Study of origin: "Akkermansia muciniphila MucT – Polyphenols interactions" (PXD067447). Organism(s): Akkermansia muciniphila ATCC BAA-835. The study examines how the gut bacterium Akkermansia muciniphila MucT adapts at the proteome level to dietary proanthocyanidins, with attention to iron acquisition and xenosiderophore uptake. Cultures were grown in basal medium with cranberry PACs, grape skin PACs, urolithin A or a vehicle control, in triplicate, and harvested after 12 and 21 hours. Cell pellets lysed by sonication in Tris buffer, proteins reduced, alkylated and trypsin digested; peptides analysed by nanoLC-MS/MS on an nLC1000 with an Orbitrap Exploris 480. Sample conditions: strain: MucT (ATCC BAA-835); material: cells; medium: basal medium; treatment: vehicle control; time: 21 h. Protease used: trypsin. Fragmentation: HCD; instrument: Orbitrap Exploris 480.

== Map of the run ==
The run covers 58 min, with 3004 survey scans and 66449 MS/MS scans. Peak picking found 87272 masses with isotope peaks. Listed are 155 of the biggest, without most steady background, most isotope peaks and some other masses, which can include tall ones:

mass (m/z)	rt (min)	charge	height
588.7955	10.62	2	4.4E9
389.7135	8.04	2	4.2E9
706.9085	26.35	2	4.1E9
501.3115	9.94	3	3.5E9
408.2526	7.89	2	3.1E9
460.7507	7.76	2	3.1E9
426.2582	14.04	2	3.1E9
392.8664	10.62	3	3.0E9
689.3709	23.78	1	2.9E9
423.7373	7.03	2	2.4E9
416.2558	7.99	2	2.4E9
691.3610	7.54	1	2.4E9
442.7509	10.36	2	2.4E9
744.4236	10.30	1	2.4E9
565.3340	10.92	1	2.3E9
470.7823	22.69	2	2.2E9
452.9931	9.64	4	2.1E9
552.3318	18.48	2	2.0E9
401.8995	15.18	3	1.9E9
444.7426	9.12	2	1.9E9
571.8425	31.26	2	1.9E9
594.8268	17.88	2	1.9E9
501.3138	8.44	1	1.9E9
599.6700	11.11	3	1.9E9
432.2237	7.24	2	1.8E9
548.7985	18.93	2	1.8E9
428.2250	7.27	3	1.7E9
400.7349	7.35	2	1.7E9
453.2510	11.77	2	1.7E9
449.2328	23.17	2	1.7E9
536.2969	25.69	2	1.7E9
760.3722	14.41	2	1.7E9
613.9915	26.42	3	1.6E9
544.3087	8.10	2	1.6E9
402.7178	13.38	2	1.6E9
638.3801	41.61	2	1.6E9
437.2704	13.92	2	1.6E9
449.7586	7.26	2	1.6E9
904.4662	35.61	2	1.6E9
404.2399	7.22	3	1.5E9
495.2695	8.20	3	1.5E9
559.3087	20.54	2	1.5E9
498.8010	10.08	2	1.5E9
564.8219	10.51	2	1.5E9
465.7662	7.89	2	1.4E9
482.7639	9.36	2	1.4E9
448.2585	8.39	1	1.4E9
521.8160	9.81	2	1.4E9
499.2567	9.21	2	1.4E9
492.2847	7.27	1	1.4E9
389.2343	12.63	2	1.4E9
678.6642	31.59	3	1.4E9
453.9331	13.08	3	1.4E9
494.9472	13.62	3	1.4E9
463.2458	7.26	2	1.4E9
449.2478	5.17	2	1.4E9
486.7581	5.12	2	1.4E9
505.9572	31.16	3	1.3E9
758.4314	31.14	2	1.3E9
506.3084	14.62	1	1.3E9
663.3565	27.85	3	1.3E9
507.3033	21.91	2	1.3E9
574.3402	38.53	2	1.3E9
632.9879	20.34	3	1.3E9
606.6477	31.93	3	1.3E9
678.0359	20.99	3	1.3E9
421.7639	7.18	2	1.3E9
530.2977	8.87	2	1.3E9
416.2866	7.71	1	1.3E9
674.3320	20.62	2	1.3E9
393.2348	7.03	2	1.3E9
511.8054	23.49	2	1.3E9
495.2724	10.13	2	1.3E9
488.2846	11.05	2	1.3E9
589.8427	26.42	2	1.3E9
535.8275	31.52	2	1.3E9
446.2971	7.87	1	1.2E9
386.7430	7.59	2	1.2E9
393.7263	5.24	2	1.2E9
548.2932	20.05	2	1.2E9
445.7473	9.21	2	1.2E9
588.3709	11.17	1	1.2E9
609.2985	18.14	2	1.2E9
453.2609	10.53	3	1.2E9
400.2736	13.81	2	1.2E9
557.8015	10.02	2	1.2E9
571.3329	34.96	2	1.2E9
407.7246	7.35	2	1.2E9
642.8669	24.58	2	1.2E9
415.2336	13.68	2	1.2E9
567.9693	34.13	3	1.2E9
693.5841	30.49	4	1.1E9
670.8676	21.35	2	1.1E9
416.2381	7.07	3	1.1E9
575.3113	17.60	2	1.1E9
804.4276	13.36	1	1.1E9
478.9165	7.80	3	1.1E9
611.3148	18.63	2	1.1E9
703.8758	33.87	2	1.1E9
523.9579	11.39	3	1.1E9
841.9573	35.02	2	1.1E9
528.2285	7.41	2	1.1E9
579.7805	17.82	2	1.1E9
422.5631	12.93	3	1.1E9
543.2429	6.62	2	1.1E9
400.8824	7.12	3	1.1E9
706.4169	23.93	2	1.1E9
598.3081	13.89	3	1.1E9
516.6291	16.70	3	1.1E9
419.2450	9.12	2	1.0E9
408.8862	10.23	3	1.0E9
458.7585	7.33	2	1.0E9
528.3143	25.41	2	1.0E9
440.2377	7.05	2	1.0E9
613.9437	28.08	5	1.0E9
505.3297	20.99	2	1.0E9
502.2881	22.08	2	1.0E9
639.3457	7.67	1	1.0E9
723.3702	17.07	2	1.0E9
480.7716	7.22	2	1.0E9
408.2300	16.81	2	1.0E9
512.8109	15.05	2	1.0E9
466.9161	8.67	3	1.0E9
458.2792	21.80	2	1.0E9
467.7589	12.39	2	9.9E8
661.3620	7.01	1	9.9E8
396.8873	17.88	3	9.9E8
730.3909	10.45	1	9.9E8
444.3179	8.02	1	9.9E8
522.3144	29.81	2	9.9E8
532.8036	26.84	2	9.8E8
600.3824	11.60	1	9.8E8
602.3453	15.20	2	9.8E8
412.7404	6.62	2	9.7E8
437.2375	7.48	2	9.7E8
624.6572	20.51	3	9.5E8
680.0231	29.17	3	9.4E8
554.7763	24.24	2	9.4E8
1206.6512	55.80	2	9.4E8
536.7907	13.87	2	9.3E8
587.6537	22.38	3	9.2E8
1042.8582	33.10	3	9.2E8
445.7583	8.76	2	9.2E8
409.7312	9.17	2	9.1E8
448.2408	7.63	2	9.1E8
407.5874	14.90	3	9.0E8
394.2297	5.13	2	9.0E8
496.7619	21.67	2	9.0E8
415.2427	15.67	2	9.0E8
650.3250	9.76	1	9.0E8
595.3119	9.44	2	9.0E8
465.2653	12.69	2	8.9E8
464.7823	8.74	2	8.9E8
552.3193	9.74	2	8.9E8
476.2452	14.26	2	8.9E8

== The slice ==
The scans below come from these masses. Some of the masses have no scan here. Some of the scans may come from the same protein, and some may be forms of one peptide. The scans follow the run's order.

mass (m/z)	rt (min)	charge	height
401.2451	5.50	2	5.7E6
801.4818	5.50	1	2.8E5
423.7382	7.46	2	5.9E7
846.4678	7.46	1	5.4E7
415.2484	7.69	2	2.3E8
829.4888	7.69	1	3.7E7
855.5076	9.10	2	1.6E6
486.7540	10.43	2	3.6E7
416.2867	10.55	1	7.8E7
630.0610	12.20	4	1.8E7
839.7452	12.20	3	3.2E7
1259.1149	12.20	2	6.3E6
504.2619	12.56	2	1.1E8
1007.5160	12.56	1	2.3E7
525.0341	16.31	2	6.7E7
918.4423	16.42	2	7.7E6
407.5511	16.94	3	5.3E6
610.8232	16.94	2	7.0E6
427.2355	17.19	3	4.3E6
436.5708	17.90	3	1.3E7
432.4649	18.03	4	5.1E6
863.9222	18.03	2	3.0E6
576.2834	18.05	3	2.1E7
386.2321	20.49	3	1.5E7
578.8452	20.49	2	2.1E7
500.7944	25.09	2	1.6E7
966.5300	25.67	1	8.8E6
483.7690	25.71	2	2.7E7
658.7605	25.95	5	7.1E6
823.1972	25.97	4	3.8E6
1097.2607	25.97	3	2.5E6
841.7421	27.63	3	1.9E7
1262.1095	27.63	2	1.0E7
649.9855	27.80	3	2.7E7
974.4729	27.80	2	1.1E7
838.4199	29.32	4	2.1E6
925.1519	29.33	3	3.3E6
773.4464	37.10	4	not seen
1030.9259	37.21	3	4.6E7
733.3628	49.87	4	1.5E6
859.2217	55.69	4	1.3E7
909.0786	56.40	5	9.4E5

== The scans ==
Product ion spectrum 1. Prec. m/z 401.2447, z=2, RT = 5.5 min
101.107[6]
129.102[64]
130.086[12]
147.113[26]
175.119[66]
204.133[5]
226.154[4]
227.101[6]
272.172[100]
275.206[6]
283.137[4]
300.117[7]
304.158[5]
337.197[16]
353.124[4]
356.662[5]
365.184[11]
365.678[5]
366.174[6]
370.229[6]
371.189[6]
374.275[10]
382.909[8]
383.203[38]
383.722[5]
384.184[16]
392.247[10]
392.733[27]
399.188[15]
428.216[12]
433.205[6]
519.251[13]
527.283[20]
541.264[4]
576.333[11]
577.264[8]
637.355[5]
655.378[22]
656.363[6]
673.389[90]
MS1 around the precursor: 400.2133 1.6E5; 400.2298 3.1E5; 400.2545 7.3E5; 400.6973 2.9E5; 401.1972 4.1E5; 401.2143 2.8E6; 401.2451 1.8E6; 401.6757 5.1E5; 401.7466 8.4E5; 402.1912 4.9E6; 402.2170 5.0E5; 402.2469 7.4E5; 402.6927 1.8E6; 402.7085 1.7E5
Hits:
* KPSDVKK	0.99
Annotated peaks: y6 at 673.39, y1-18 at 129.10, p-17^2 at 392.73, y1 at 147.11, b6 at 655.38, b5 at 527.28, y6^2 at 337.20, PSDV internal at 399.19, b4 at 428.22, y1-17 at 130.09, y5 at 576.33, y3 at 374.28, PSD internal at 300.12, a1 at 101.11, y6-17 at 656.36, y2 at 275.21, b2 at 226.15

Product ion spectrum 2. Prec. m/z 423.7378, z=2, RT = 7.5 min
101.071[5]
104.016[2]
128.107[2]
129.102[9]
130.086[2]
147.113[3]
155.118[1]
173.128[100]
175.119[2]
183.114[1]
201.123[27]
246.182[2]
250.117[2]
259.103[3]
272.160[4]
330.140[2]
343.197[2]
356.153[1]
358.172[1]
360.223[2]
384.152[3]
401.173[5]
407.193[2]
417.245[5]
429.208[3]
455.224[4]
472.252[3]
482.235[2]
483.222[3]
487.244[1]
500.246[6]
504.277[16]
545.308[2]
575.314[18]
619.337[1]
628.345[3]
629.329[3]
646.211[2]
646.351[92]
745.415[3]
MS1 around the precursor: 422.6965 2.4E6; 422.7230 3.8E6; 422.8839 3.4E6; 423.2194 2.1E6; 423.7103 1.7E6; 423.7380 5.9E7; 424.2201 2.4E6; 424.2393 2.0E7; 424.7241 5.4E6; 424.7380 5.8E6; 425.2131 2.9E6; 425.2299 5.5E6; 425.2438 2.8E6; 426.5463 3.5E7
Hits:
* TVAASGNVK	0.99
Annotated peaks: a2 at 173.13, y7 at 646.35, b2 at 201.12, y6 at 575.31, y5 at 504.28, y1-18 at 129.10, y4 at 417.25, b3 at 272.16, y7-18 at 628.35, SGN internal at 259.10, y1 at 147.11, y7-17 at 629.33, y8 at 745.42, y2 at 246.18, y3 at 360.22, b4 at 343.20, ASGN internal at 330.14, y1-17 at 130.09, SGNV internal at 358.17, b2-18 at 183.11

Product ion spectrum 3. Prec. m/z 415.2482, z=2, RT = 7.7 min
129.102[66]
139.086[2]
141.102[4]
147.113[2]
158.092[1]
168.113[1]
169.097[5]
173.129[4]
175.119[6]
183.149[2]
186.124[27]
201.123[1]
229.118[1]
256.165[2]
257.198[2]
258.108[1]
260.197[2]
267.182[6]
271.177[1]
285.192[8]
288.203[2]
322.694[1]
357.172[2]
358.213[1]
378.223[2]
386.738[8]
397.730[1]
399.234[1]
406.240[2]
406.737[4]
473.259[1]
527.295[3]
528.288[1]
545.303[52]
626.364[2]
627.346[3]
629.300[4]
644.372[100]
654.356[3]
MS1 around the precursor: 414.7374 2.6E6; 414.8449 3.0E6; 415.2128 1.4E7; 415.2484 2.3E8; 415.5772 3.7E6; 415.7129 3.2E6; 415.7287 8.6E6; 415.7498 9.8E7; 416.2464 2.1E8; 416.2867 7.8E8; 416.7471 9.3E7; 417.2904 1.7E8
Hits:
* GKVEQIR	0.85
Annotated peaks: y5 at 644.37, y4 at 545.30, b2 at 186.12, y6^2 at 386.74, b3 at 285.19, b3-18 at 267.18, y1 at 175.12, b2-17 at 169.10, p-17^2 at 406.74, y4-18 at 527.30, y5-17 at 627.35, y2 at 288.20, p-18^2 at 406.24, a3 at 257.20, y6-17^2 at 378.22, y5-18 at 626.36, VE-28 internal at 201.12, y2-17 at 271.18, y3-17 at 399.23, y5^2 at 322.69, y1-17 at 158.09, VE internal at 229.12, b2-18 at 168.11, EQ internal at 258.11

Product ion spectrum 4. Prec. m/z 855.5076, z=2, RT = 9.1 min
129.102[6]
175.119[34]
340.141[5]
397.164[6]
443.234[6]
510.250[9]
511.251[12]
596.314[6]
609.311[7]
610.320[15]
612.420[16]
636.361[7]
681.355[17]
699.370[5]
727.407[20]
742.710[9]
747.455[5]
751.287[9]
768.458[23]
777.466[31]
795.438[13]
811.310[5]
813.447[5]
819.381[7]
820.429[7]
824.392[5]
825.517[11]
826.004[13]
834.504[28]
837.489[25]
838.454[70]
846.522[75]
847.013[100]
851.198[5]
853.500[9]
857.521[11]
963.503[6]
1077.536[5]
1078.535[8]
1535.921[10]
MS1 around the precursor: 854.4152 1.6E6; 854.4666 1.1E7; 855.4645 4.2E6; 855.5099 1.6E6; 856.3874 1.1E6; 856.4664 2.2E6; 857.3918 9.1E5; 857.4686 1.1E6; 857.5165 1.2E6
Hits: no peptide assigned

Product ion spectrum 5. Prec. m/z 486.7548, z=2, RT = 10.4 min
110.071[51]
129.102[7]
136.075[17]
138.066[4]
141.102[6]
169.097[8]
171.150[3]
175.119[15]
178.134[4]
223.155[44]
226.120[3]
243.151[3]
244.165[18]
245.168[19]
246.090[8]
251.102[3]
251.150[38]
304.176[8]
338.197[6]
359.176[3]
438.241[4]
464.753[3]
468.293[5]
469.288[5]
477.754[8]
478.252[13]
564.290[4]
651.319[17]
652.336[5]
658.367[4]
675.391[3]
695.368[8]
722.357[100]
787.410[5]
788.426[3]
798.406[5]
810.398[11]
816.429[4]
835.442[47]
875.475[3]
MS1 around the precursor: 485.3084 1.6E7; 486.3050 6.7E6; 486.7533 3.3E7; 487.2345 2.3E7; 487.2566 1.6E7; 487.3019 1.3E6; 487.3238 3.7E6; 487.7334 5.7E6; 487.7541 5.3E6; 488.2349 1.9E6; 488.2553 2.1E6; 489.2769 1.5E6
Hits:
* HLASFQGGR	0.99
Annotated peaks: y7 at 722.36, imm. H at 110.07, y8 at 835.44, a2 at 223.16, b2 at 251.15, y6 at 651.32, y1 at 175.12, p-18^2 at 477.75, b3-18 at 304.18, y5 at 564.29

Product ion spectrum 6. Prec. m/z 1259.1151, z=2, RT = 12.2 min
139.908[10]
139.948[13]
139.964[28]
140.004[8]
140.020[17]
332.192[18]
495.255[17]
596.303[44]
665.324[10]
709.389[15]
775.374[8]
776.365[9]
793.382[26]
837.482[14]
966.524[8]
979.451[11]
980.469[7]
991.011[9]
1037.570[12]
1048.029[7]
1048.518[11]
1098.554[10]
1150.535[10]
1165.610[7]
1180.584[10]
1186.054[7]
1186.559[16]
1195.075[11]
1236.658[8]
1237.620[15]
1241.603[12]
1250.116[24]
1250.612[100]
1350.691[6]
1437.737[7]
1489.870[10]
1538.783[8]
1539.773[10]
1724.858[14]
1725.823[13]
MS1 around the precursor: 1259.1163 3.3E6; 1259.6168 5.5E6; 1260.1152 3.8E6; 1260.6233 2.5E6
Hits:
* ASYTNKQGETSNAQAEKITYNAK	0.99
Annotated peaks: p-17^2 at 1250.61, y5 at 596.30, b7 at 793.38, p-18^2 at 1250.12, y3 at 332.19, y4 at 495.26, b22^2 isotope at 1186.56, y6 at 709.39, y7 at 837.48, y16 at 1724.86, y9 at 1037.57, b9 at 979.45, b6 at 665.32, y20^2 at 1098.55, b21^2 at 1150.54, y14 isotope at 1539.77, b15^2 at 776.37, y18^2 at 991.01, b7-18 at 775.37, y14 at 1538.78, y8 at 966.52, y11 at 1236.66, y10 at 1165.61, y13 at 1437.74, y19^2 at 1048.03, b22^2 at 1186.05, y12 at 1350.69

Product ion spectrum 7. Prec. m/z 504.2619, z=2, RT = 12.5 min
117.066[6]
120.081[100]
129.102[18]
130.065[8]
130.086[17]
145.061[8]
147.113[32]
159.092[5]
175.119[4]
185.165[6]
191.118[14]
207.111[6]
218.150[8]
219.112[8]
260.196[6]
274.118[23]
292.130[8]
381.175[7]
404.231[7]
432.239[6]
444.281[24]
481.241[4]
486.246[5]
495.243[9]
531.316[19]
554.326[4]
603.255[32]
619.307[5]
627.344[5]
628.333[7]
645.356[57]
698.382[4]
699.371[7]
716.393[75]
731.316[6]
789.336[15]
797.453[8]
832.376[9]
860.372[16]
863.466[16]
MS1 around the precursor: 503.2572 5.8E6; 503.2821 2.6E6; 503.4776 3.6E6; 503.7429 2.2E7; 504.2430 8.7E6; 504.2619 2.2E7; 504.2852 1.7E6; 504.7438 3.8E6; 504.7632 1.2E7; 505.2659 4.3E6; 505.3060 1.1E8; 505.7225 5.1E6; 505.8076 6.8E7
Hits:
* GSFANSPTVK	0.99
Annotated peaks: imm. F at 120.08, y7 at 716.39, y6 at 645.36, y1 at 147.11, y4 at 444.28, b3-18 at 274.12, y5 at 531.32, y1-18 at 129.10, y1-17 at 130.09, y8 at 863.47, FA-28 internal at 191.12, FA internal at 219.11, b3 at 292.13, b2 at 145.06, y6-17 at 628.33, y7-17 at 699.37, y8^2 at 432.24, a2 at 117.07, y6-18 at 627.34, y7-18 at 698.38
Probably co-isolated: AMREDWAK, 2+, precursor 503.74. Ions: y2 at 218.15, y3 at 404.23, b5 at 603.26, b6 at 789.34, b7 at 860.37

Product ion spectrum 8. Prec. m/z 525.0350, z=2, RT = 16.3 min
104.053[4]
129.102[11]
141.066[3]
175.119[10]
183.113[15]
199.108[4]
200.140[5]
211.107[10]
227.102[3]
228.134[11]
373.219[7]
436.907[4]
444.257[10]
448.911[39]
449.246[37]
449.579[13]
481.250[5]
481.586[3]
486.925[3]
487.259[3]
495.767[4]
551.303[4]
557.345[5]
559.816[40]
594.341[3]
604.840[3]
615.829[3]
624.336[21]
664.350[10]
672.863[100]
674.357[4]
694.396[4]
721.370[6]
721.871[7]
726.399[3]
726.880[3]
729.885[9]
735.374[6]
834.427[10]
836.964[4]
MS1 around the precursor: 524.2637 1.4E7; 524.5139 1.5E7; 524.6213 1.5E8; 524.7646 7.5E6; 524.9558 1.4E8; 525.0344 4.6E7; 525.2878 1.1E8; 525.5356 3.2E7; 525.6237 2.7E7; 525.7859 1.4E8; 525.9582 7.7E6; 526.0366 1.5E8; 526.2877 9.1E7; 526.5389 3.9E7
Hits: no peptide assigned

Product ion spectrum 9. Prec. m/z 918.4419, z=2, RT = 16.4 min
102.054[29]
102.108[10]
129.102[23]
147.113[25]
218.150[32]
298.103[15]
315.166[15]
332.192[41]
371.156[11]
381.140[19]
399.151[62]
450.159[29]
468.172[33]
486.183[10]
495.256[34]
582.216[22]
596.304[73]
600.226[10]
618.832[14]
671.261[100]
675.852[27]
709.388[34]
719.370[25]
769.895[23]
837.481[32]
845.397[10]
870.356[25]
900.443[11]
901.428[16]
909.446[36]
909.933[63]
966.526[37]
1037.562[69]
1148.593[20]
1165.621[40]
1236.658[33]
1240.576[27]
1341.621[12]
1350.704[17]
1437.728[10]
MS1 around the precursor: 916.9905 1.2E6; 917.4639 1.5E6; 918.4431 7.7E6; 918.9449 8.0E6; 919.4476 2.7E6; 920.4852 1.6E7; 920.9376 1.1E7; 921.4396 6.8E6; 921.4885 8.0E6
Relative to scan 6, the neutral mass is about 681.35 Da lighter. Shared peaks include scan 6's y6, y7, y8, y9, y10, y11, y12 and y13. Moved by the same mass: scan 6's b9 to 298.10 (b3 here).
Hits:
* (-17.03)-QGETSNAQAEKITYNAK	0.99
Annotated peaks: b7 at 671.26, y5 at 596.30, y9 at 1037.56, p-17^2 at 909.93, b4 at 399.15, y3 at 332.19, y10 at 1165.62, y8 at 966.53, y6 at 709.39, y4 at 495.26, y11 at 1236.66, b5-18 at 468.17, y2 at 218.15, y7 at 837.48, imm. E at 102.05, y12^2 at 675.85, b12 at 1240.58, b9 at 870.36, y13^2 at 719.37, y1 at 147.11, y14^2 at 769.90, y1-18 at 129.10, b6-18 at 582.22, y10-17 at 1148.59, b4-18 at 381.14, y12 at 1350.70, b3 at 298.10, y3-17 at 315.17, y11^2 at 618.83, b13 at 1341.62, a4 at 371.16, b6 at 600.23, y13 at 1437.73, b5 at 486.18

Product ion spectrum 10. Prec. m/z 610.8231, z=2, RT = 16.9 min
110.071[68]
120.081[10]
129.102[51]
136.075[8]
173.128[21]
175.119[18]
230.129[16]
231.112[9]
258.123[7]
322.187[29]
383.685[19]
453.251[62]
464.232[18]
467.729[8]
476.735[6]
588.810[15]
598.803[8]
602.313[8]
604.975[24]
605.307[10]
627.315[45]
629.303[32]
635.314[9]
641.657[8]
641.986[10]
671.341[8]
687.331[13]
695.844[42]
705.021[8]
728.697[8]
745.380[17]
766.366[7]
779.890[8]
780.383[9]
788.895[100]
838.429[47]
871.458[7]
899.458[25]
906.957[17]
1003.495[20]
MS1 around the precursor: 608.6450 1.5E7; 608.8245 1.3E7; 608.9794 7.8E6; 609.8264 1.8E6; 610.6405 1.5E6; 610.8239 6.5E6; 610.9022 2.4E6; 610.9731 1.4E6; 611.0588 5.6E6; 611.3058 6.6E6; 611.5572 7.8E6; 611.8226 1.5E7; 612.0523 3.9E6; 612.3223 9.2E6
Hits:
* TVDGRIQEFR	0.90
Annotated peaks: y7^2 at 453.25, y2 at 322.19, b8 at 899.46, a2 at 173.13, y8-17 at 1003.50, y1 at 175.12, imm. F at 120.08, p-17^2 at 602.31, a8 at 871.46

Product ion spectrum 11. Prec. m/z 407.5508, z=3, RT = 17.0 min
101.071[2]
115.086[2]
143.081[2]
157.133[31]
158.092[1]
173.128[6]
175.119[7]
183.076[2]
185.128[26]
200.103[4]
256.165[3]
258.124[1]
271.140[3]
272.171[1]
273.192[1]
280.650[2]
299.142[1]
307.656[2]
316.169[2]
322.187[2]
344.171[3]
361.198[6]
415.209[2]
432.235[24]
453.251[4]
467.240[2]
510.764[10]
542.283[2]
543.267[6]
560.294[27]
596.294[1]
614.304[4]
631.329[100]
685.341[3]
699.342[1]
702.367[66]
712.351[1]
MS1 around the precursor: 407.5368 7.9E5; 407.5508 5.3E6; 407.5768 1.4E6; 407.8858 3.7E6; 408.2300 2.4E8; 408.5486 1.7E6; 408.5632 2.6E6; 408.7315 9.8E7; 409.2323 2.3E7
The same neutral mass as scan 10, in a different charge state and at about the same time. Recurring here: that scan's y1, y2 and y7^2.
Hits:
* TVDGRIQEFR	0.99
Annotated peaks: y9^2 at 560.29, y8^2 at 510.76, y1 at 175.12, a2 at 173.13, y7^2 at 453.25, imm. Q at 101.07, y2 at 322.19, y1-17 at 158.09
Probably co-isolated: LAAQAWR, 2+, precursor 408.23. Ions: b2 at 185.13, b3 at 256.17, y2 at 361.20, y3 at 432.24, y5 at 631.33, y6 at 702.37

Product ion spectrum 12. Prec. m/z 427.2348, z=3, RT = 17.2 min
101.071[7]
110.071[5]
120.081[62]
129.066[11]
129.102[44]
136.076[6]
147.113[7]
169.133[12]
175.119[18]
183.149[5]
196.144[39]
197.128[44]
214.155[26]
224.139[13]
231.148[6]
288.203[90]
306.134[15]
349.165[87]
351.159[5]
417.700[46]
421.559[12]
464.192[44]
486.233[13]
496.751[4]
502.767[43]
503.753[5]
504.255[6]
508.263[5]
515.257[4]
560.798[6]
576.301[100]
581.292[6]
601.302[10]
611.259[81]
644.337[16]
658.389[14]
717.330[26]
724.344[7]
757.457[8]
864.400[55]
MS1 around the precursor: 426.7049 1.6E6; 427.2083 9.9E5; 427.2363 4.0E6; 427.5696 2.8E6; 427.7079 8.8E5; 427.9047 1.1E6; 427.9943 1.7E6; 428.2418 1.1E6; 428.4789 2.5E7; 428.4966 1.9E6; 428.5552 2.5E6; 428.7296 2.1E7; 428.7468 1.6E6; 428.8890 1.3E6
Hits:
* KFGFRPSGDLR	0.99
Annotated peaks: y10^2 at 576.30, y2 at 288.20, imm. F at 120.08, y9^2 at 502.77, y1 at 175.12, y6 at 644.34, p-17^3 at 421.56, FGFR internal at 508.26, b9^2 at 496.75

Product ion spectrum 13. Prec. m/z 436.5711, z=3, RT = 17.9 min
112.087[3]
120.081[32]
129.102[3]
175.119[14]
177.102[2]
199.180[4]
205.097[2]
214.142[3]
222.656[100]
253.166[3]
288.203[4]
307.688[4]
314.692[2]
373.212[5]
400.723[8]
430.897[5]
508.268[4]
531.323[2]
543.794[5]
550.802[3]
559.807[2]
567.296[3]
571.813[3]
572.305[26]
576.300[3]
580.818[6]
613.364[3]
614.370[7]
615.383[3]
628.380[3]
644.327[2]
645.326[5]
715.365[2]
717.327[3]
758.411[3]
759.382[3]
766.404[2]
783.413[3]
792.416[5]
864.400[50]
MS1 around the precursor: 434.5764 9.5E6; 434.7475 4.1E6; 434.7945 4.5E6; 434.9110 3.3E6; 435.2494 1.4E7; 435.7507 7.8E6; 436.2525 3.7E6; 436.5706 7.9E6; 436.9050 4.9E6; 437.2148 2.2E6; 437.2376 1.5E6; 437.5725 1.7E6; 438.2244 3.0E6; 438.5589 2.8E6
Hits:
* FGFRPSGDLRR	0.99
Annotated peaks: y3^2 at 222.66, b8 at 864.40, imm. F at 120.08, y10-17^2 at 572.31, y1 at 175.12, y7^2 at 400.72, y10^2 at 580.82, y9-17^2 at 543.79, p-17^3 at 430.90, b4 at 508.27, y3-17^2 at 214.14, y10-18^2 at 571.81, b10^2 at 567.30, y7-17 at 783.41, imm. R-17 at 112.09, a2 at 177.10, b2 at 205.10

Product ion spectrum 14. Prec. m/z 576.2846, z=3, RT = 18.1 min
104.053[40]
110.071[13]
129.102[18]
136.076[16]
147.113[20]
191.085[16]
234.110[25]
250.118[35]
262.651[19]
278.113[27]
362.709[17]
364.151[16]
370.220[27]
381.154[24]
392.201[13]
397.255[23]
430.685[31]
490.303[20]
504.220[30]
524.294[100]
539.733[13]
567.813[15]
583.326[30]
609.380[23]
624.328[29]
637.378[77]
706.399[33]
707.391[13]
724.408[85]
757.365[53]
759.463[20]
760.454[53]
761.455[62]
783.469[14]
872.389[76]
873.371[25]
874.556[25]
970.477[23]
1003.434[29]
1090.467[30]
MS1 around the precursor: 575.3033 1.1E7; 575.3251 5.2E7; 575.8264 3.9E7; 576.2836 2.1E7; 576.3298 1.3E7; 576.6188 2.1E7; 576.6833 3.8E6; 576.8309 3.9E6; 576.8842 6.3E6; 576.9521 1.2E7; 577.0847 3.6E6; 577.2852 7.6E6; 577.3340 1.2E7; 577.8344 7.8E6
Hits:
* VRNPGLSMDC(+71.04)ADHLK	0.70
Annotated peaks: b5 at 524.29, b7 at 724.41, b6 at 637.38, y7 at 872.39, y6 at 757.37, imm. M at 104.05, b7-18 at 706.40, y9 at 1090.47, y8 at 1003.43, b3 at 370.22, a6 at 609.38, y3 at 397.26, b9 at 970.48, y1 at 147.11, b5^2 at 262.65, y1-18 at 129.10, b7^2 at 362.71, imm. H at 110.07

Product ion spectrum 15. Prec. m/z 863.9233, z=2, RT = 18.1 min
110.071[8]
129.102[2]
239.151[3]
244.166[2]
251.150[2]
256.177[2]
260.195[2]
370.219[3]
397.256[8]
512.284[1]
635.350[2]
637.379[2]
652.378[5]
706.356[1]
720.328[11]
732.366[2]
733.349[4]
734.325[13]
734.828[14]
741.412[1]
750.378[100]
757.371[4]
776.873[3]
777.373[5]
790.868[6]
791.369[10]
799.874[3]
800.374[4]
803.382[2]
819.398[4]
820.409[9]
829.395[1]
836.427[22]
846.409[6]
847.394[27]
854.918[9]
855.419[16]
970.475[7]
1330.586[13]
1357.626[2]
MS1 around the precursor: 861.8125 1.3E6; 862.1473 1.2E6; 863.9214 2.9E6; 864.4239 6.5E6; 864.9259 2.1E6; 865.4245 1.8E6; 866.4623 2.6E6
Hits:
* VRNPGLSMDC(+71.04)ADHLK	0.75
Annotated peaks: p-17^2 at 855.42, b13^2 isotope at 734.83, b13^2 at 734.33, b12 at 1330.59, b14^2 isotope at 791.37, p-18^2 at 854.92, y3 at 397.26, imm. H at 110.07, b9 at 970.48, b14^2 at 790.87, y6 at 757.37, b3 at 370.22, b2-17 at 239.15, y1-18 at 129.10, y2 at 260.20, b2 at 256.18, y12 at 1357.63, b6 at 637.38, y4 at 512.28

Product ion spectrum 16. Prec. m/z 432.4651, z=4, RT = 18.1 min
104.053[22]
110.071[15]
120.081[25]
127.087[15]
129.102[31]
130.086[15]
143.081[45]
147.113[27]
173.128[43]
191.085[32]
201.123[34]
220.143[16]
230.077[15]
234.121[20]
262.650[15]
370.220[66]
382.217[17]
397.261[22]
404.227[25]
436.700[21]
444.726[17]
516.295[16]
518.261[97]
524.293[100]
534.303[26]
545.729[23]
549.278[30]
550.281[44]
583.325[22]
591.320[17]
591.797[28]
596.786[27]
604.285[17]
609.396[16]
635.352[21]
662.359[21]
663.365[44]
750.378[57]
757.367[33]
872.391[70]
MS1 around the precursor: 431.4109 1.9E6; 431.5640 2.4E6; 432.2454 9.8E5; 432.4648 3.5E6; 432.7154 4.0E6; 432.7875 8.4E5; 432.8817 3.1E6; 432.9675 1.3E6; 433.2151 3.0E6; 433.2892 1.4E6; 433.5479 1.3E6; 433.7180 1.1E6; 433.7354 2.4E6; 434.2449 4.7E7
Hits:
* VRNPGLSMDC(+71.04)ADHLK	0.70
Annotated peaks: b5 at 524.29, y7 at 872.39, b3 at 370.22, y6 at 757.37, y1-18 at 129.10, y1 at 147.11, b2-17^2 at 120.08, imm. M at 104.05, y5 at 583.33, y7^2 at 436.70, b5^2 at 262.65, y1-17 at 130.09, imm. H at 110.07

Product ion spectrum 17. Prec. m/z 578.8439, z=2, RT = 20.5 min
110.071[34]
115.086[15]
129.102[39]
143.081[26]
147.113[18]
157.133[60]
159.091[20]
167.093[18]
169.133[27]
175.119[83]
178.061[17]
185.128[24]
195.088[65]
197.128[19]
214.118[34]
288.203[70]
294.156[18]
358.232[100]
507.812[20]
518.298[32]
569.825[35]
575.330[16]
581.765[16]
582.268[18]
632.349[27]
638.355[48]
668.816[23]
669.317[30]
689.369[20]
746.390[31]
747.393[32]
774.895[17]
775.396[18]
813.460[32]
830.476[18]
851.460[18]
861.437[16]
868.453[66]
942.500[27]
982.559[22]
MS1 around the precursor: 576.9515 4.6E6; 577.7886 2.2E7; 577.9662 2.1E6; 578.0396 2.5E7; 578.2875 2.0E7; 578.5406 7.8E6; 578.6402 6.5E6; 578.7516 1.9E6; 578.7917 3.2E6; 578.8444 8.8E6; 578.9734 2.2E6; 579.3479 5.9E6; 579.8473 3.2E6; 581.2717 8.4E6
Hits:
* AAALDSALIRR	0.99
Annotated peaks: y6^2 at 358.23, y1 at 175.12, b3 at 214.12, y7-17 at 813.46, b2 at 143.08, b10 at 982.56, y7 at 830.48, a2 at 115.09
Probably co-isolated: GHVNYPHWSTVGLNGGGGGTGKR, 4+, precursor 577.79. Ions: b2 at 195.09, b3 at 294.16, y7 at 632.35, y8 at 689.37, y9 at 746.39

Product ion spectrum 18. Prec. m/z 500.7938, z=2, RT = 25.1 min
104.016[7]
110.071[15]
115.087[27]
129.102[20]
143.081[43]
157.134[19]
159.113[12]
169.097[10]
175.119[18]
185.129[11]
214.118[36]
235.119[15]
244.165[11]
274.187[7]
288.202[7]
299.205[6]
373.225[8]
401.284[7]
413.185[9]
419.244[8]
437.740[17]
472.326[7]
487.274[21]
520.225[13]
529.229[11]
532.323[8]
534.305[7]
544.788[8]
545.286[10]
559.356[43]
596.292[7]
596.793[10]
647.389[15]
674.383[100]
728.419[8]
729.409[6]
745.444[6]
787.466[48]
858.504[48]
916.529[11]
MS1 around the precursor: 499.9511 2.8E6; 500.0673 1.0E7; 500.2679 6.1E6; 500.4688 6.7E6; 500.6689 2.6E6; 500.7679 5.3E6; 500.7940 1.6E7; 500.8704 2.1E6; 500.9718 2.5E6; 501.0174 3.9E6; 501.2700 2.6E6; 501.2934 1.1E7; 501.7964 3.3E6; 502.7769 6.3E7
Compared with scan 17, the neutral mass is about 156.10 Da lighter. The peaks in common include that scan's b2, b3 and y1. Shifted by that mass: that scan's y7 to 674.38 (y6 here).
Hits:
* AAALDSALIR	0.99
Annotated peaks: y6 at 674.38, y8 at 858.50, y7 at 787.47, y5 at 559.36, b2 at 143.08, b3 at 214.12, a2 at 115.09, AL-28 internal at 157.13, y1 at 175.12, AL internal at 185.13, y3 at 401.28, y4 at 472.33, y2 at 288.20

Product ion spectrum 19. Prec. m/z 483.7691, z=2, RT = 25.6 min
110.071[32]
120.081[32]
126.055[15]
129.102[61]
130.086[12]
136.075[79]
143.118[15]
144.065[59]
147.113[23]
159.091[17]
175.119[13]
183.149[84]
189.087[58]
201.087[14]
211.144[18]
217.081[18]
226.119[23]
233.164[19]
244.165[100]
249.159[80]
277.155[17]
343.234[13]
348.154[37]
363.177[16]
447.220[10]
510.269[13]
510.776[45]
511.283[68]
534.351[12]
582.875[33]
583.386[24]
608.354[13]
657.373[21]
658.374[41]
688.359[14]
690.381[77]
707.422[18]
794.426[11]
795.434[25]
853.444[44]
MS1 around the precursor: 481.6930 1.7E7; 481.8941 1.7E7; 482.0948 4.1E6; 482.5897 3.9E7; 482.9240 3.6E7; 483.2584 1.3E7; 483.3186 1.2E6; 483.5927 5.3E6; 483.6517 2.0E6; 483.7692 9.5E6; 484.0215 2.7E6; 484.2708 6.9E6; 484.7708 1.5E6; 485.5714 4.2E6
Hits:
* IYAEFVPK	0.99
Annotated peaks: y2 at 244.17, a2 at 249.16, imm. Y at 136.08, y6 at 690.38, y1-18 at 129.10, y7 at 853.44, AEF internal at 348.15, imm. F at 120.08, y1 at 147.11, b2 at 277.16, y3 at 343.23, y1-17 at 130.09, AEFV internal at 447.22

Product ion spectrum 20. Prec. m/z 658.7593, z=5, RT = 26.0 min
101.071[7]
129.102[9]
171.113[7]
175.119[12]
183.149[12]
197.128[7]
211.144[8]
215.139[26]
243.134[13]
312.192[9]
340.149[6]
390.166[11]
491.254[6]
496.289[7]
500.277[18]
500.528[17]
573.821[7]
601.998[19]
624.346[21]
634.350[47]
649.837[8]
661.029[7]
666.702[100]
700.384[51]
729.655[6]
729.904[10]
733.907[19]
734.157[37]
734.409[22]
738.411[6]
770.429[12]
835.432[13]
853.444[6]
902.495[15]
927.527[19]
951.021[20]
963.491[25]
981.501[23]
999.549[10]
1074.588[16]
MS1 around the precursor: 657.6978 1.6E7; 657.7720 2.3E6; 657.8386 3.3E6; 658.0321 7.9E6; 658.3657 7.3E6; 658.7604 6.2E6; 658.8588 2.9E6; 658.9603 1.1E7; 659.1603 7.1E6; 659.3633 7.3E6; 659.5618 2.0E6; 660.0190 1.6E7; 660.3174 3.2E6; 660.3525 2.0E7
Hits:
* ELDPRLEQPLTPPPHIVRPLTEEETARR	0.90
Annotated peaks: y17^3 at 666.70, y18^3 at 700.38, y16^3 at 634.35, a2 at 215.14, b8 at 981.50, PRLEQ internal at 624.35, y16^2 at 951.02, y15^3 at 602.00, y15^2 at 902.50, b7-18 at 835.43, b2 at 243.13, y1 at 175.12, y20^3 at 770.43, PL-28 internal at 183.15, y17^2 at 999.55, PLT internal at 312.19, PL internal at 211.14, imm. Q at 101.07, PRLE internal at 496.29, b7 at 853.44, b8^2 at 491.25, b3-18 at 340.15

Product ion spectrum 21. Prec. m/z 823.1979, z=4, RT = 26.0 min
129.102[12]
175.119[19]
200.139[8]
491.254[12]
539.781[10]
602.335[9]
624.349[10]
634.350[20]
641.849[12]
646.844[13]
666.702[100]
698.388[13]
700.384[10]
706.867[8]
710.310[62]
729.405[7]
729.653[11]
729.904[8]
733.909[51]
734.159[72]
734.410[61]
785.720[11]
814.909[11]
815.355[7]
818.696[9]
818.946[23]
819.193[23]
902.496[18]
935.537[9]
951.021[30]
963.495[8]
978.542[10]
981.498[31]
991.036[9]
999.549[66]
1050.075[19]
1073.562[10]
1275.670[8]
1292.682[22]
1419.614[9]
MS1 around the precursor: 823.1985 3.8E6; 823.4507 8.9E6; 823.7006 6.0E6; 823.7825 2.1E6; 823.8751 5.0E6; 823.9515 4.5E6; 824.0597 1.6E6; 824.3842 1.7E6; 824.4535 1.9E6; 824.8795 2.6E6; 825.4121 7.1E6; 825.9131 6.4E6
Same neutral mass as scan 20, in a different charge state and at about the same time. Recurring here: that scan's b8^2, y1, y15^2, y16^2, y16^3, y17^2, y17^3 and y18^3.
Hits:
* ELDPRLEQPLTPPPHIVRPLTEEETARR	0.90
Annotated peaks: y17^3 at 666.70, y25^4 isotope at 734.16, y17^2 at 999.55, y25^4 2nd isotope at 734.41, y25^4 at 733.91, b8 at 981.50, y16^2 at 951.02, p-17^4 isotope at 819.19, p-17^4 at 818.95, b11 at 1292.68, y16^3 at 634.35, y1 at 175.12, y18^2 at 1050.08, y15^2 at 902.50, b11^2 at 646.84, b8^2 at 491.25, PRLEQ internal at 624.35, y18^3 at 700.38, b9^2 at 539.78, p-18^4 at 818.70, y17-17^2 at 991.04, b11-17 at 1275.67, b19^3 at 729.41

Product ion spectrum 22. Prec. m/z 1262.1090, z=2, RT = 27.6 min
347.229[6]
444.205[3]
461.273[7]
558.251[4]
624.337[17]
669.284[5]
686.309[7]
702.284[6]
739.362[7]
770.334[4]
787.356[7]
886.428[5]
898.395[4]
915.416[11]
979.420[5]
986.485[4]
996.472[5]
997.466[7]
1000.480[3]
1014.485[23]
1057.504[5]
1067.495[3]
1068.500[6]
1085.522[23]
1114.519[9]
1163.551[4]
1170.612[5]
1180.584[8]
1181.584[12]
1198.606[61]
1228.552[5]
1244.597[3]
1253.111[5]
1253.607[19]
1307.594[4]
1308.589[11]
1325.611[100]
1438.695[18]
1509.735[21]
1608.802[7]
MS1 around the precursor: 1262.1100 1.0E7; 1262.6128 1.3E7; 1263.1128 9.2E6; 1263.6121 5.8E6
Hits:
* GKEENQTQVALPNGGNFDYNSIK	0.99
Annotated peaks: y12 at 1325.61, b11 at 1198.61, b10 at 1085.52, b9 at 1014.49, y14 at 1509.74, y13 at 1438.70, y5 at 624.34, b11-17 at 1181.58, b8 at 915.42, y12-17 at 1308.59, y10 at 1114.52, b11-18 at 1180.58, b6 at 686.31, y4 at 461.27, b7 at 787.36, y6 at 739.36, b9-17 at 997.47, y15 at 1608.80, y3 at 347.23, b10-17 at 1068.50, a11 at 1170.61, y7 at 886.43, b6-17 at 669.28, y9 at 1057.50, p-18^2 at 1253.11, b9-18 at 996.47, y11 at 1228.55, b7-17 at 770.33, a9 at 986.49, b8-17 at 898.40, b5 at 558.25, y12-18 at 1307.59, b4 at 444.21, y8 at 1000.48

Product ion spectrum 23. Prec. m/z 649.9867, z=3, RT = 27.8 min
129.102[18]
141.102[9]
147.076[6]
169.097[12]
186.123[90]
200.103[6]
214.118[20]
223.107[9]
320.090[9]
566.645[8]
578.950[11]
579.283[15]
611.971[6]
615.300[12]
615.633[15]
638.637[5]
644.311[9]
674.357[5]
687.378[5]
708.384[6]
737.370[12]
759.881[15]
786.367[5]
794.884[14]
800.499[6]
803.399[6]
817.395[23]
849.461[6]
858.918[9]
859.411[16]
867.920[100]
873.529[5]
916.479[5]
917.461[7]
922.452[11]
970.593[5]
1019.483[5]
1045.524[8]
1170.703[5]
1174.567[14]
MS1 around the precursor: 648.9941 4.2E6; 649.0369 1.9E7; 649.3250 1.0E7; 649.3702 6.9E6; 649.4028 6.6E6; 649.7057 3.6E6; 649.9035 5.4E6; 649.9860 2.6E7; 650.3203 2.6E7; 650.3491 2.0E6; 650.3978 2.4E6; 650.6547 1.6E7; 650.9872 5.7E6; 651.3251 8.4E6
Hits:
* NVTDCLKEELERQKDQ	0.99
Annotated peaks: y14^2 at 867.92, a2 at 186.12, y13^2 at 817.40, b2 at 214.12, y14-17^2 at 859.41, y12^2 at 759.88, y14^3 isotope at 579.28, y9 at 1174.57, y14^3 at 578.95, TDC internal at 320.09, y14-18^2 at 858.92, p-17^3 at 644.31, y8 at 1045.52, y15^2 at 917.46, y1 at 147.08, y6 at 803.40, y15^3 at 611.97, y7 at 916.48, y5 at 674.36, y6-17 at 786.37

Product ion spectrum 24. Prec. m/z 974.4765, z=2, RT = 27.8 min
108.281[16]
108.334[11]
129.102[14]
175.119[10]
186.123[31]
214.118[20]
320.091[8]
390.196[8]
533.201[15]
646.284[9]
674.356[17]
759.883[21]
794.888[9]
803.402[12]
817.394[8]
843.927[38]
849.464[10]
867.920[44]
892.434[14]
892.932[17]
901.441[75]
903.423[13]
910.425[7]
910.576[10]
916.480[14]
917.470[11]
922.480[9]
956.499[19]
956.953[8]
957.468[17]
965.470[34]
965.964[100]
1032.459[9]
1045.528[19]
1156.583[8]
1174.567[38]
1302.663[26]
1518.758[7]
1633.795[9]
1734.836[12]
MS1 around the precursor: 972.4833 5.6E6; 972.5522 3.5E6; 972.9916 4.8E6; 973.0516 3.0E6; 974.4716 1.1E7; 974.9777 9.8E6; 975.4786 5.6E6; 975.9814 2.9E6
The same neutral mass as scan 23, at another charge and at about the same time. The peaks in common include that scan's y5, y6, y7, y8, y9, y12^2, y13^2 and y14^2.
Hits:
* NVTDCLKEELERQKDQ	0.99
Annotated peaks: p-17^2 at 965.96, b15^2 at 901.44, y14^2 at 867.92, b14^2 at 843.93, y9 at 1174.57, p-18^2 at 965.47, a2 at 186.12, y10 at 1302.66, y12^2 at 759.88, b2 at 214.12, y8 at 1045.53, b15-17^2 at 892.93, y5 at 674.36, b5 at 533.20, y7 at 916.48, b15-18^2 at 892.43, b8 at 903.42, y6 at 803.40, y14 at 1734.84, b6 at 646.28, y13 at 1633.80, b9 at 1032.46, y3 at 390.20, TDC internal at 320.09, y13^2 at 817.39, y12 at 1518.76

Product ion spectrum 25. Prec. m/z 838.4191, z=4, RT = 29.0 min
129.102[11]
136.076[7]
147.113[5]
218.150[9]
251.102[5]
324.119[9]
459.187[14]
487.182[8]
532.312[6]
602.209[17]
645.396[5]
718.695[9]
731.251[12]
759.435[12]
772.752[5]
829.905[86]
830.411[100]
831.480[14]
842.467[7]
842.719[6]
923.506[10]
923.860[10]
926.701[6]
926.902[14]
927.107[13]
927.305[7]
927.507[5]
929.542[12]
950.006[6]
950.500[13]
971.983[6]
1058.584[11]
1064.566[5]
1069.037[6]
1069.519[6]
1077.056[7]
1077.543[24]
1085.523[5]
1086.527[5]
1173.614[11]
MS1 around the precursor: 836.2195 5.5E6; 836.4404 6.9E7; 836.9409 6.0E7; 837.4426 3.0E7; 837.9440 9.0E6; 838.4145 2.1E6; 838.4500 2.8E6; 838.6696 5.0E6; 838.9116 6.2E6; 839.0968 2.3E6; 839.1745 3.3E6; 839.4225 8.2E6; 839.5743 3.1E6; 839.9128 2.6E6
Hits:
* GKEENQTQVALPNGGNFDYNSIKTVAASGNVK	0.60
Annotated peaks: y1-18 at 129.10, imm. Y at 136.08, y1 at 147.11, b10 isotope at 1086.53, b10 at 1085.52

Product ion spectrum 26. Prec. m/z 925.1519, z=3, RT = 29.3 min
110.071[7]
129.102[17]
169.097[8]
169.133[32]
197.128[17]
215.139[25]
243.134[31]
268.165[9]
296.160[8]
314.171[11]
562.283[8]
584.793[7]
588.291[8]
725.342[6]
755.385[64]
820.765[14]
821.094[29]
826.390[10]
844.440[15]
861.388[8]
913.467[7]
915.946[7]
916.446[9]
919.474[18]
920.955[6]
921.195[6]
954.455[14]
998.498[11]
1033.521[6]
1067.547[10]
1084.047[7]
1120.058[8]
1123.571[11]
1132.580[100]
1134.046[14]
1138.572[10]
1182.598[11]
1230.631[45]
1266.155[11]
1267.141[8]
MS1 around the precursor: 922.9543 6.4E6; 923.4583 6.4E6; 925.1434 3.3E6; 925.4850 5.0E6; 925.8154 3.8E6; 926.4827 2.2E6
Hits:
* ELAPVPTAGLKEDGEKAIQTYSAQEK	0.90
Annotated peaks: y21^2 at 1132.58, y23^2 at 1230.63, PV-28 internal at 169.13, b2 at 243.13, a2 at 215.14, p-17^3 at 919.47, y1-18 at 129.10, PV internal at 197.13, y24^3 at 844.44, y8 at 954.46, y21-18^2 at 1123.57, y24^2 at 1266.16, b3 at 314.17, y10 at 1138.57, y9 at 1067.55, y7 at 826.39, APV internal at 268.17, y5 at 562.28, AP internal at 169.10, b3-18 at 296.16, y20^2 at 1084.05, y6 at 725.34, y19^2 at 1033.52

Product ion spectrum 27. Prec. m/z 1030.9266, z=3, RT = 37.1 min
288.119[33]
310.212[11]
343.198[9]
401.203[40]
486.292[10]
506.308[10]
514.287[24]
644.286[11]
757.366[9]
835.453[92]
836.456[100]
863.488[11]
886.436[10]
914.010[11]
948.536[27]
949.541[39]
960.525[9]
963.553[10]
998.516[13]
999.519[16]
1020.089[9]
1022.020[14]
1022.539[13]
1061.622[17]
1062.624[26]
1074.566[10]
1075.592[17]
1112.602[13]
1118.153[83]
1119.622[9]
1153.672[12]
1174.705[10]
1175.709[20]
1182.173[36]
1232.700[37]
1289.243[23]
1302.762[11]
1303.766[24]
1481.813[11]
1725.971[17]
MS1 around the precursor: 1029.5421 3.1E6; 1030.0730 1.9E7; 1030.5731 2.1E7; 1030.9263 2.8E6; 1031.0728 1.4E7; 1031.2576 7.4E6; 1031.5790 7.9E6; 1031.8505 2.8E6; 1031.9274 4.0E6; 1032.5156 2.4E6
Hits:
* TGEIILTGAPVIVTPDVIVKNPNKDAFIR	0.99
Annotated peaks: y20^2 at 1118.15, b4 at 401.20, y23^2 at 1232.70, y22^2 at 1182.17, b3 at 288.12, b5 at 514.29, y24^2 at 1289.24, y15 at 1725.97, y21^2 at 1153.67, y16^2 at 914.01, PVI internal at 310.21, a5 at 486.29, y17^2 at 963.55, y9 at 1074.57, y4 at 506.31, y8 at 960.53, y18^2 at 1020.09, LTGA internal at 343.20

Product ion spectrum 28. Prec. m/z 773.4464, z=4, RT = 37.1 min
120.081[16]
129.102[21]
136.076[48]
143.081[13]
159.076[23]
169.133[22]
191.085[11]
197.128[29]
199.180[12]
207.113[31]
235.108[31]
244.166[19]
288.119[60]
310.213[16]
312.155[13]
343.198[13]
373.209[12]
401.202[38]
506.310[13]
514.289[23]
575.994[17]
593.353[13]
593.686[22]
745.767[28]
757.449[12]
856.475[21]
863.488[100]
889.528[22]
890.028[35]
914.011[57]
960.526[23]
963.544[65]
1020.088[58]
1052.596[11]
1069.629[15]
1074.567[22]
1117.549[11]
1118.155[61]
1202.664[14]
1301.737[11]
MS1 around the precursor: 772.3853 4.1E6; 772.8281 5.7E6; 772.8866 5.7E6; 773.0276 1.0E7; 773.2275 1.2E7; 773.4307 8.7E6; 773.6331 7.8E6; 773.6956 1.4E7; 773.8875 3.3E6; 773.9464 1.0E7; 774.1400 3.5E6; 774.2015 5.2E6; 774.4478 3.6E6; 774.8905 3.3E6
The same neutral mass as scan 27, in a different charge state and at about the same time. Recurring here: scan 27's b5, y4, y8, y9, y16^2, y17^2, y18^2 and y20^2.
Hits:
* TGEIILTGAPVIVTPDVIVKNPNKDAFIR	0.98
Annotated peaks: y17^2 at 963.54, y20^2 at 1118.16, b3 at 288.12, y18^2 at 1020.09, y16^2 at 914.01, b4 at 401.20, PV internal at 197.13, y20^3 at 745.77, b2 at 159.08, y8 at 960.53, b5 at 514.29, PV-28 internal at 169.13, y9 at 1074.57, b9 at 856.48, y15^3 at 575.99, PVI internal at 310.21, imm. F at 120.08, y19^2 at 1069.63, y10 at 1202.66, y4 at 506.31, PDV internal at 312.16, LTGA internal at 343.20, a4 at 373.21, y13^2 at 757.45, b11 at 1052.60, y11 at 1301.74

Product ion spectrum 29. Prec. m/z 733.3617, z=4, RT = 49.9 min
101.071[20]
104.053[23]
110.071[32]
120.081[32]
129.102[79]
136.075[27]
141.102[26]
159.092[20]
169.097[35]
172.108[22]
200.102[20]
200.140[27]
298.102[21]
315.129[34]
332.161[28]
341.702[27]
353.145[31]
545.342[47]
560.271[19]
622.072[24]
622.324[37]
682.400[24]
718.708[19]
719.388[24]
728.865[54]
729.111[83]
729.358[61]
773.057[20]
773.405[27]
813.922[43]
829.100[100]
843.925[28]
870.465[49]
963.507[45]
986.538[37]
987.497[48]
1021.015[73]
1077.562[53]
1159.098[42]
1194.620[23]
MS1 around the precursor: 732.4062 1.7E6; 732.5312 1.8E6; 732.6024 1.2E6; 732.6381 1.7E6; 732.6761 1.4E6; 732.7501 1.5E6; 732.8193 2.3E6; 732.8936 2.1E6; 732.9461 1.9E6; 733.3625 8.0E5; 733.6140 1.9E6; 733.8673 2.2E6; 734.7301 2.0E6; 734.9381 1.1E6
Hits:
* QADMPAYLDWLTEARECAALHGLTVR	0.90
Annotated peaks: y22^3 at 829.10, p-17^4 at 729.11, y18^2 at 1021.02, p-17^4 isotope at 729.36, p-18^4 at 728.87, y19^2 at 1077.56, y16^2 at 870.47, y5 at 545.34, y17^2 at 963.51, y15^2 at 813.92, y20^2 at 1159.10, PA internal at 169.10, b3 at 315.13, imm. H at 110.07, PAY internal at 332.16, y6^2 at 341.70, imm. Y at 136.08, PA-28 internal at 141.10, y6 at 682.40, imm. M at 104.05, y21^2 at 1194.62, a2 at 172.11, b3-17 at 298.10, y20^3 at 773.06, b2 at 200.10, a1 at 101.07, imm. W at 159.09, PAYLD internal at 560.27, y19^3 at 718.71

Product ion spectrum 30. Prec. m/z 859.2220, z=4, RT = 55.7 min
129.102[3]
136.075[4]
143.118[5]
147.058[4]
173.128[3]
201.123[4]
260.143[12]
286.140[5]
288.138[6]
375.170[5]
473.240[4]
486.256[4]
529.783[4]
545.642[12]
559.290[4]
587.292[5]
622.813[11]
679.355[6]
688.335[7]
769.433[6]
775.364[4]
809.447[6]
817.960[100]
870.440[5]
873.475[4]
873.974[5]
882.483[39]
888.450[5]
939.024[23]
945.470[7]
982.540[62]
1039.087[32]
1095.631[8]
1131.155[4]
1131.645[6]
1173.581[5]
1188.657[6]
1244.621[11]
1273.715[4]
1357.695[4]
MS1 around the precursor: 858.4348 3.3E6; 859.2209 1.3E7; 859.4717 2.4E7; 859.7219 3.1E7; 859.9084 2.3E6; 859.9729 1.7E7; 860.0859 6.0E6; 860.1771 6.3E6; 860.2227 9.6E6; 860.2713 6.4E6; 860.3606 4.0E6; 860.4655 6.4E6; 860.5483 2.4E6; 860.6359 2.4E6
Hits:
* C(+71.04)LSALESLGLDALLSIEPPTAPWRGKVEQIR	0.75
Annotated peaks: y14^2 at 817.96, y17^2 at 982.54, y15^2 at 882.48, y18^2 at 1039.09, y16^2 at 939.02, y14^3 at 545.64, a2 at 260.14, b12 at 1244.62, y19^2 at 1095.63, b6 at 688.34, b9 at 945.47, b2 at 288.14, y13^2 at 769.43, y14-17^2 at 809.45, y21^2 at 1188.66, GLD internal at 286.14, y15-17^2 at 873.97, b8 at 888.45, b3 at 375.17, b8-18 at 870.44, b11 at 1173.58, b5 at 559.29, y15-18^2 at 873.48, b7 at 775.36, LS internal at 201.12, y23^2 at 1273.72, b13 at 1357.70, a1 at 147.06, LS-28 internal at 173.13

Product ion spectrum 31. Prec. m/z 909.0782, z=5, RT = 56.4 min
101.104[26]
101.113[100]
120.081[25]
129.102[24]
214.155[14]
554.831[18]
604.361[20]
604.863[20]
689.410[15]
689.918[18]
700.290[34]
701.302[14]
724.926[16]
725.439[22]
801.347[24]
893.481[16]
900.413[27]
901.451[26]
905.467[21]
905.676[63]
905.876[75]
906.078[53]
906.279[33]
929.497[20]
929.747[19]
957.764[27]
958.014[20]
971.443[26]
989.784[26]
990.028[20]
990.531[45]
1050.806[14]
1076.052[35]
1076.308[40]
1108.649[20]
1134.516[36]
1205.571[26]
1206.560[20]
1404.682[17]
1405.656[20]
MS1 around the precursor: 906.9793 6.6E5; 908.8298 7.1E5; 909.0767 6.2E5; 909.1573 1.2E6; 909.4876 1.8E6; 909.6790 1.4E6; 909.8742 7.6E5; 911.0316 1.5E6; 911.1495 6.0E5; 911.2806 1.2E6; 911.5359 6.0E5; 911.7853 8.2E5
Hits: unknown

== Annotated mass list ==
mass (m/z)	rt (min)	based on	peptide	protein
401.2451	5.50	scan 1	KPSDVKK	Organic solvent tolerance-like N-terminal domain-containing protein (B2UPY0)
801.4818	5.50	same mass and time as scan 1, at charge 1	KPSDVKK	Organic solvent tolerance-like N-terminal domain-containing protein (B2UPY0)
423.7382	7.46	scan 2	TVAASGNVK	Organic solvent tolerance-like N-terminal domain-containing protein (B2UPY0)
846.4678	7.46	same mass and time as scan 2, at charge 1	TVAASGNVK	Organic solvent tolerance-like N-terminal domain-containing protein (B2UPY0)
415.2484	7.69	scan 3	GKVEQIR	Sulfate transporter/antisigma-factor antagonist STAS (B2UR63)
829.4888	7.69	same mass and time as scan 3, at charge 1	GKVEQIR	Sulfate transporter/antisigma-factor antagonist STAS (B2UR63)
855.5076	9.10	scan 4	unlabelled	-
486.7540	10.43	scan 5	HLASFQGGR	Histidinol-phosphatase (B2UKX6)
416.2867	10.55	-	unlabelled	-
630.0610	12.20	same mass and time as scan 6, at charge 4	ASYTNKQGETSNAQAEKITYNAK	Organic solvent tolerance-like N-terminal domain-containing protein (B2UPY0)
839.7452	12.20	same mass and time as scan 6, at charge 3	ASYTNKQGETSNAQAEKITYNAK	Organic solvent tolerance-like N-terminal domain-containing protein (B2UPY0)
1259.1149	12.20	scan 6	ASYTNKQGETSNAQAEKITYNAK	Organic solvent tolerance-like N-terminal domain-containing protein (B2UPY0)
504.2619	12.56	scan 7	GSFANSPTVK	Sulfate transporter/antisigma-factor antagonist STAS (B2UR63)
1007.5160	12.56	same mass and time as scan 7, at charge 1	GSFANSPTVK	Sulfate transporter/antisigma-factor antagonist STAS (B2UR63)
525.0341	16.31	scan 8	unlabelled	-
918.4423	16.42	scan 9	(-17.03)-QGETSNAQAEKITYNAK	Organic solvent tolerance-like N-terminal domain-containing protein (B2UPY0)
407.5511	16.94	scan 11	TVDGRIQEFR	Organic solvent tolerance-like N-terminal domain-containing protein (B2UPY0)
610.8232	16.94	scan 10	TVDGRIQEFR	Organic solvent tolerance-like N-terminal domain-containing protein (B2UPY0)
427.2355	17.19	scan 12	KFGFRPSGDLR	Histidinol-phosphatase (B2UKX6)
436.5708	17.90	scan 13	FGFRPSGDLRR	Histidinol-phosphatase (B2UKX6)
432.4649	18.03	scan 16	VRNPGLSMDC(+71.04)ADHLK (uncertain)	Organic solvent tolerance-like N-terminal domain-containing protein (B2UPY0), if the peptide is right
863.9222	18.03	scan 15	VRNPGLSMDC(+71.04)ADHLK (uncertain)	Organic solvent tolerance-like N-terminal domain-containing protein (B2UPY0), if the peptide is right
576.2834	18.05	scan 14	VRNPGLSMDC(+71.04)ADHLK (uncertain)	Organic solvent tolerance-like N-terminal domain-containing protein (B2UPY0), if the peptide is right
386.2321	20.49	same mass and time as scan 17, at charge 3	AAALDSALIRR	trpF
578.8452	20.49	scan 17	AAALDSALIRR	trpF
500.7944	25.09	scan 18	AAALDSALIR	trpF
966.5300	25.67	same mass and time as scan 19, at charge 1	IYAEFVPK	Organic solvent tolerance-like N-terminal domain-containing protein (B2UPY0)
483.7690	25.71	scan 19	IYAEFVPK	Organic solvent tolerance-like N-terminal domain-containing protein (B2UPY0)
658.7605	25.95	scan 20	ELDPRLEQPLTPPPHIVRPLTEEETARR	Organic solvent tolerance-like N-terminal domain-containing protein (B2UPY0)
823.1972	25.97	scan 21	ELDPRLEQPLTPPPHIVRPLTEEETARR	Organic solvent tolerance-like N-terminal domain-containing protein (B2UPY0)
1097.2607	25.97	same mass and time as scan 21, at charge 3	ELDPRLEQPLTPPPHIVRPLTEEETARR	Organic solvent tolerance-like N-terminal domain-containing protein (B2UPY0)
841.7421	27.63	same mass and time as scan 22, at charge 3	GKEENQTQVALPNGGNFDYNSIK	Organic solvent tolerance-like N-terminal domain-containing protein (B2UPY0)
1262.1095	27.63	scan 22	GKEENQTQVALPNGGNFDYNSIK	Organic solvent tolerance-like N-terminal domain-containing protein (B2UPY0)
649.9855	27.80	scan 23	NVTDCLKEELERQKDQ	Sulfate transporter/antisigma-factor antagonist STAS (B2UR63)
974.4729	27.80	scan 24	NVTDCLKEELERQKDQ	Sulfate transporter/antisigma-factor antagonist STAS (B2UR63)
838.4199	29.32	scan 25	GKEENQTQVALPNGGNFDYNSIKTVAASGNVK (uncertain)	Organic solvent tolerance-like N-terminal domain-containing protein (B2UPY0), if the peptide is right
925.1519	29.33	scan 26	ELAPVPTAGLKEDGEKAIQTYSAQEK	Organic solvent tolerance-like N-terminal domain-containing protein (B2UPY0)
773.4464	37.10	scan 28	TGEIILTGAPVIVTPDVIVKNPNKDAFIR	Organic solvent tolerance-like N-terminal domain-containing protein (B2UPY0)
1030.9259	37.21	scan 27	TGEIILTGAPVIVTPDVIVKNPNKDAFIR	Organic solvent tolerance-like N-terminal domain-containing protein (B2UPY0)
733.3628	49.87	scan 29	QADMPAYLDWLTEARECAALHGLTVR	Histidinol-phosphatase (B2UKX6)
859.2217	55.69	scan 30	C(+71.04)LSALESLGLDALLSIEPPTAPWRGKVEQIR (uncertain)	Sulfate transporter/antisigma-factor antagonist STAS (B2UR63), if the peptide is right
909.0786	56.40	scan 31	unlabelled	-

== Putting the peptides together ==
- Scans 1, 2, 6, 9, 10, 11, 19, 20, 21, 22, 26, 27 and 28: 10 peptides of Organic solvent tolerance-like N-terminal domain-containing protein (Amuc_0678, B2UPY0). These scans cover residues 34-61, 64-99, 178-185, 191-197 and 200-283 of its 319 residues. Scans 14, 15, 16 and 25 may belong here too.
- Scans 3, 7, 23 and 24: 3 peptides of Sulfate transporter/antisigma-factor antagonist STAS (Amuc_1122, B2UR63). These scans cover residues 24-33, 112-118 and 160-175 of its 175 residues. Scan 30 may belong here too.
- Scans 5, 12, 13 and 29: 4 peptides of Histidinol-phosphatase (Amuc_1427, B2UKX6). These scans cover residues 54-79, 164-175 and 252-260 of its 269 residues.
- Scans 17 and 18: 2 peptides of N-(5'-phosphoribosyl)anthranilate isomerase (trpF, B2ULG8). These scans cover residues 47-57 of its 215 residues.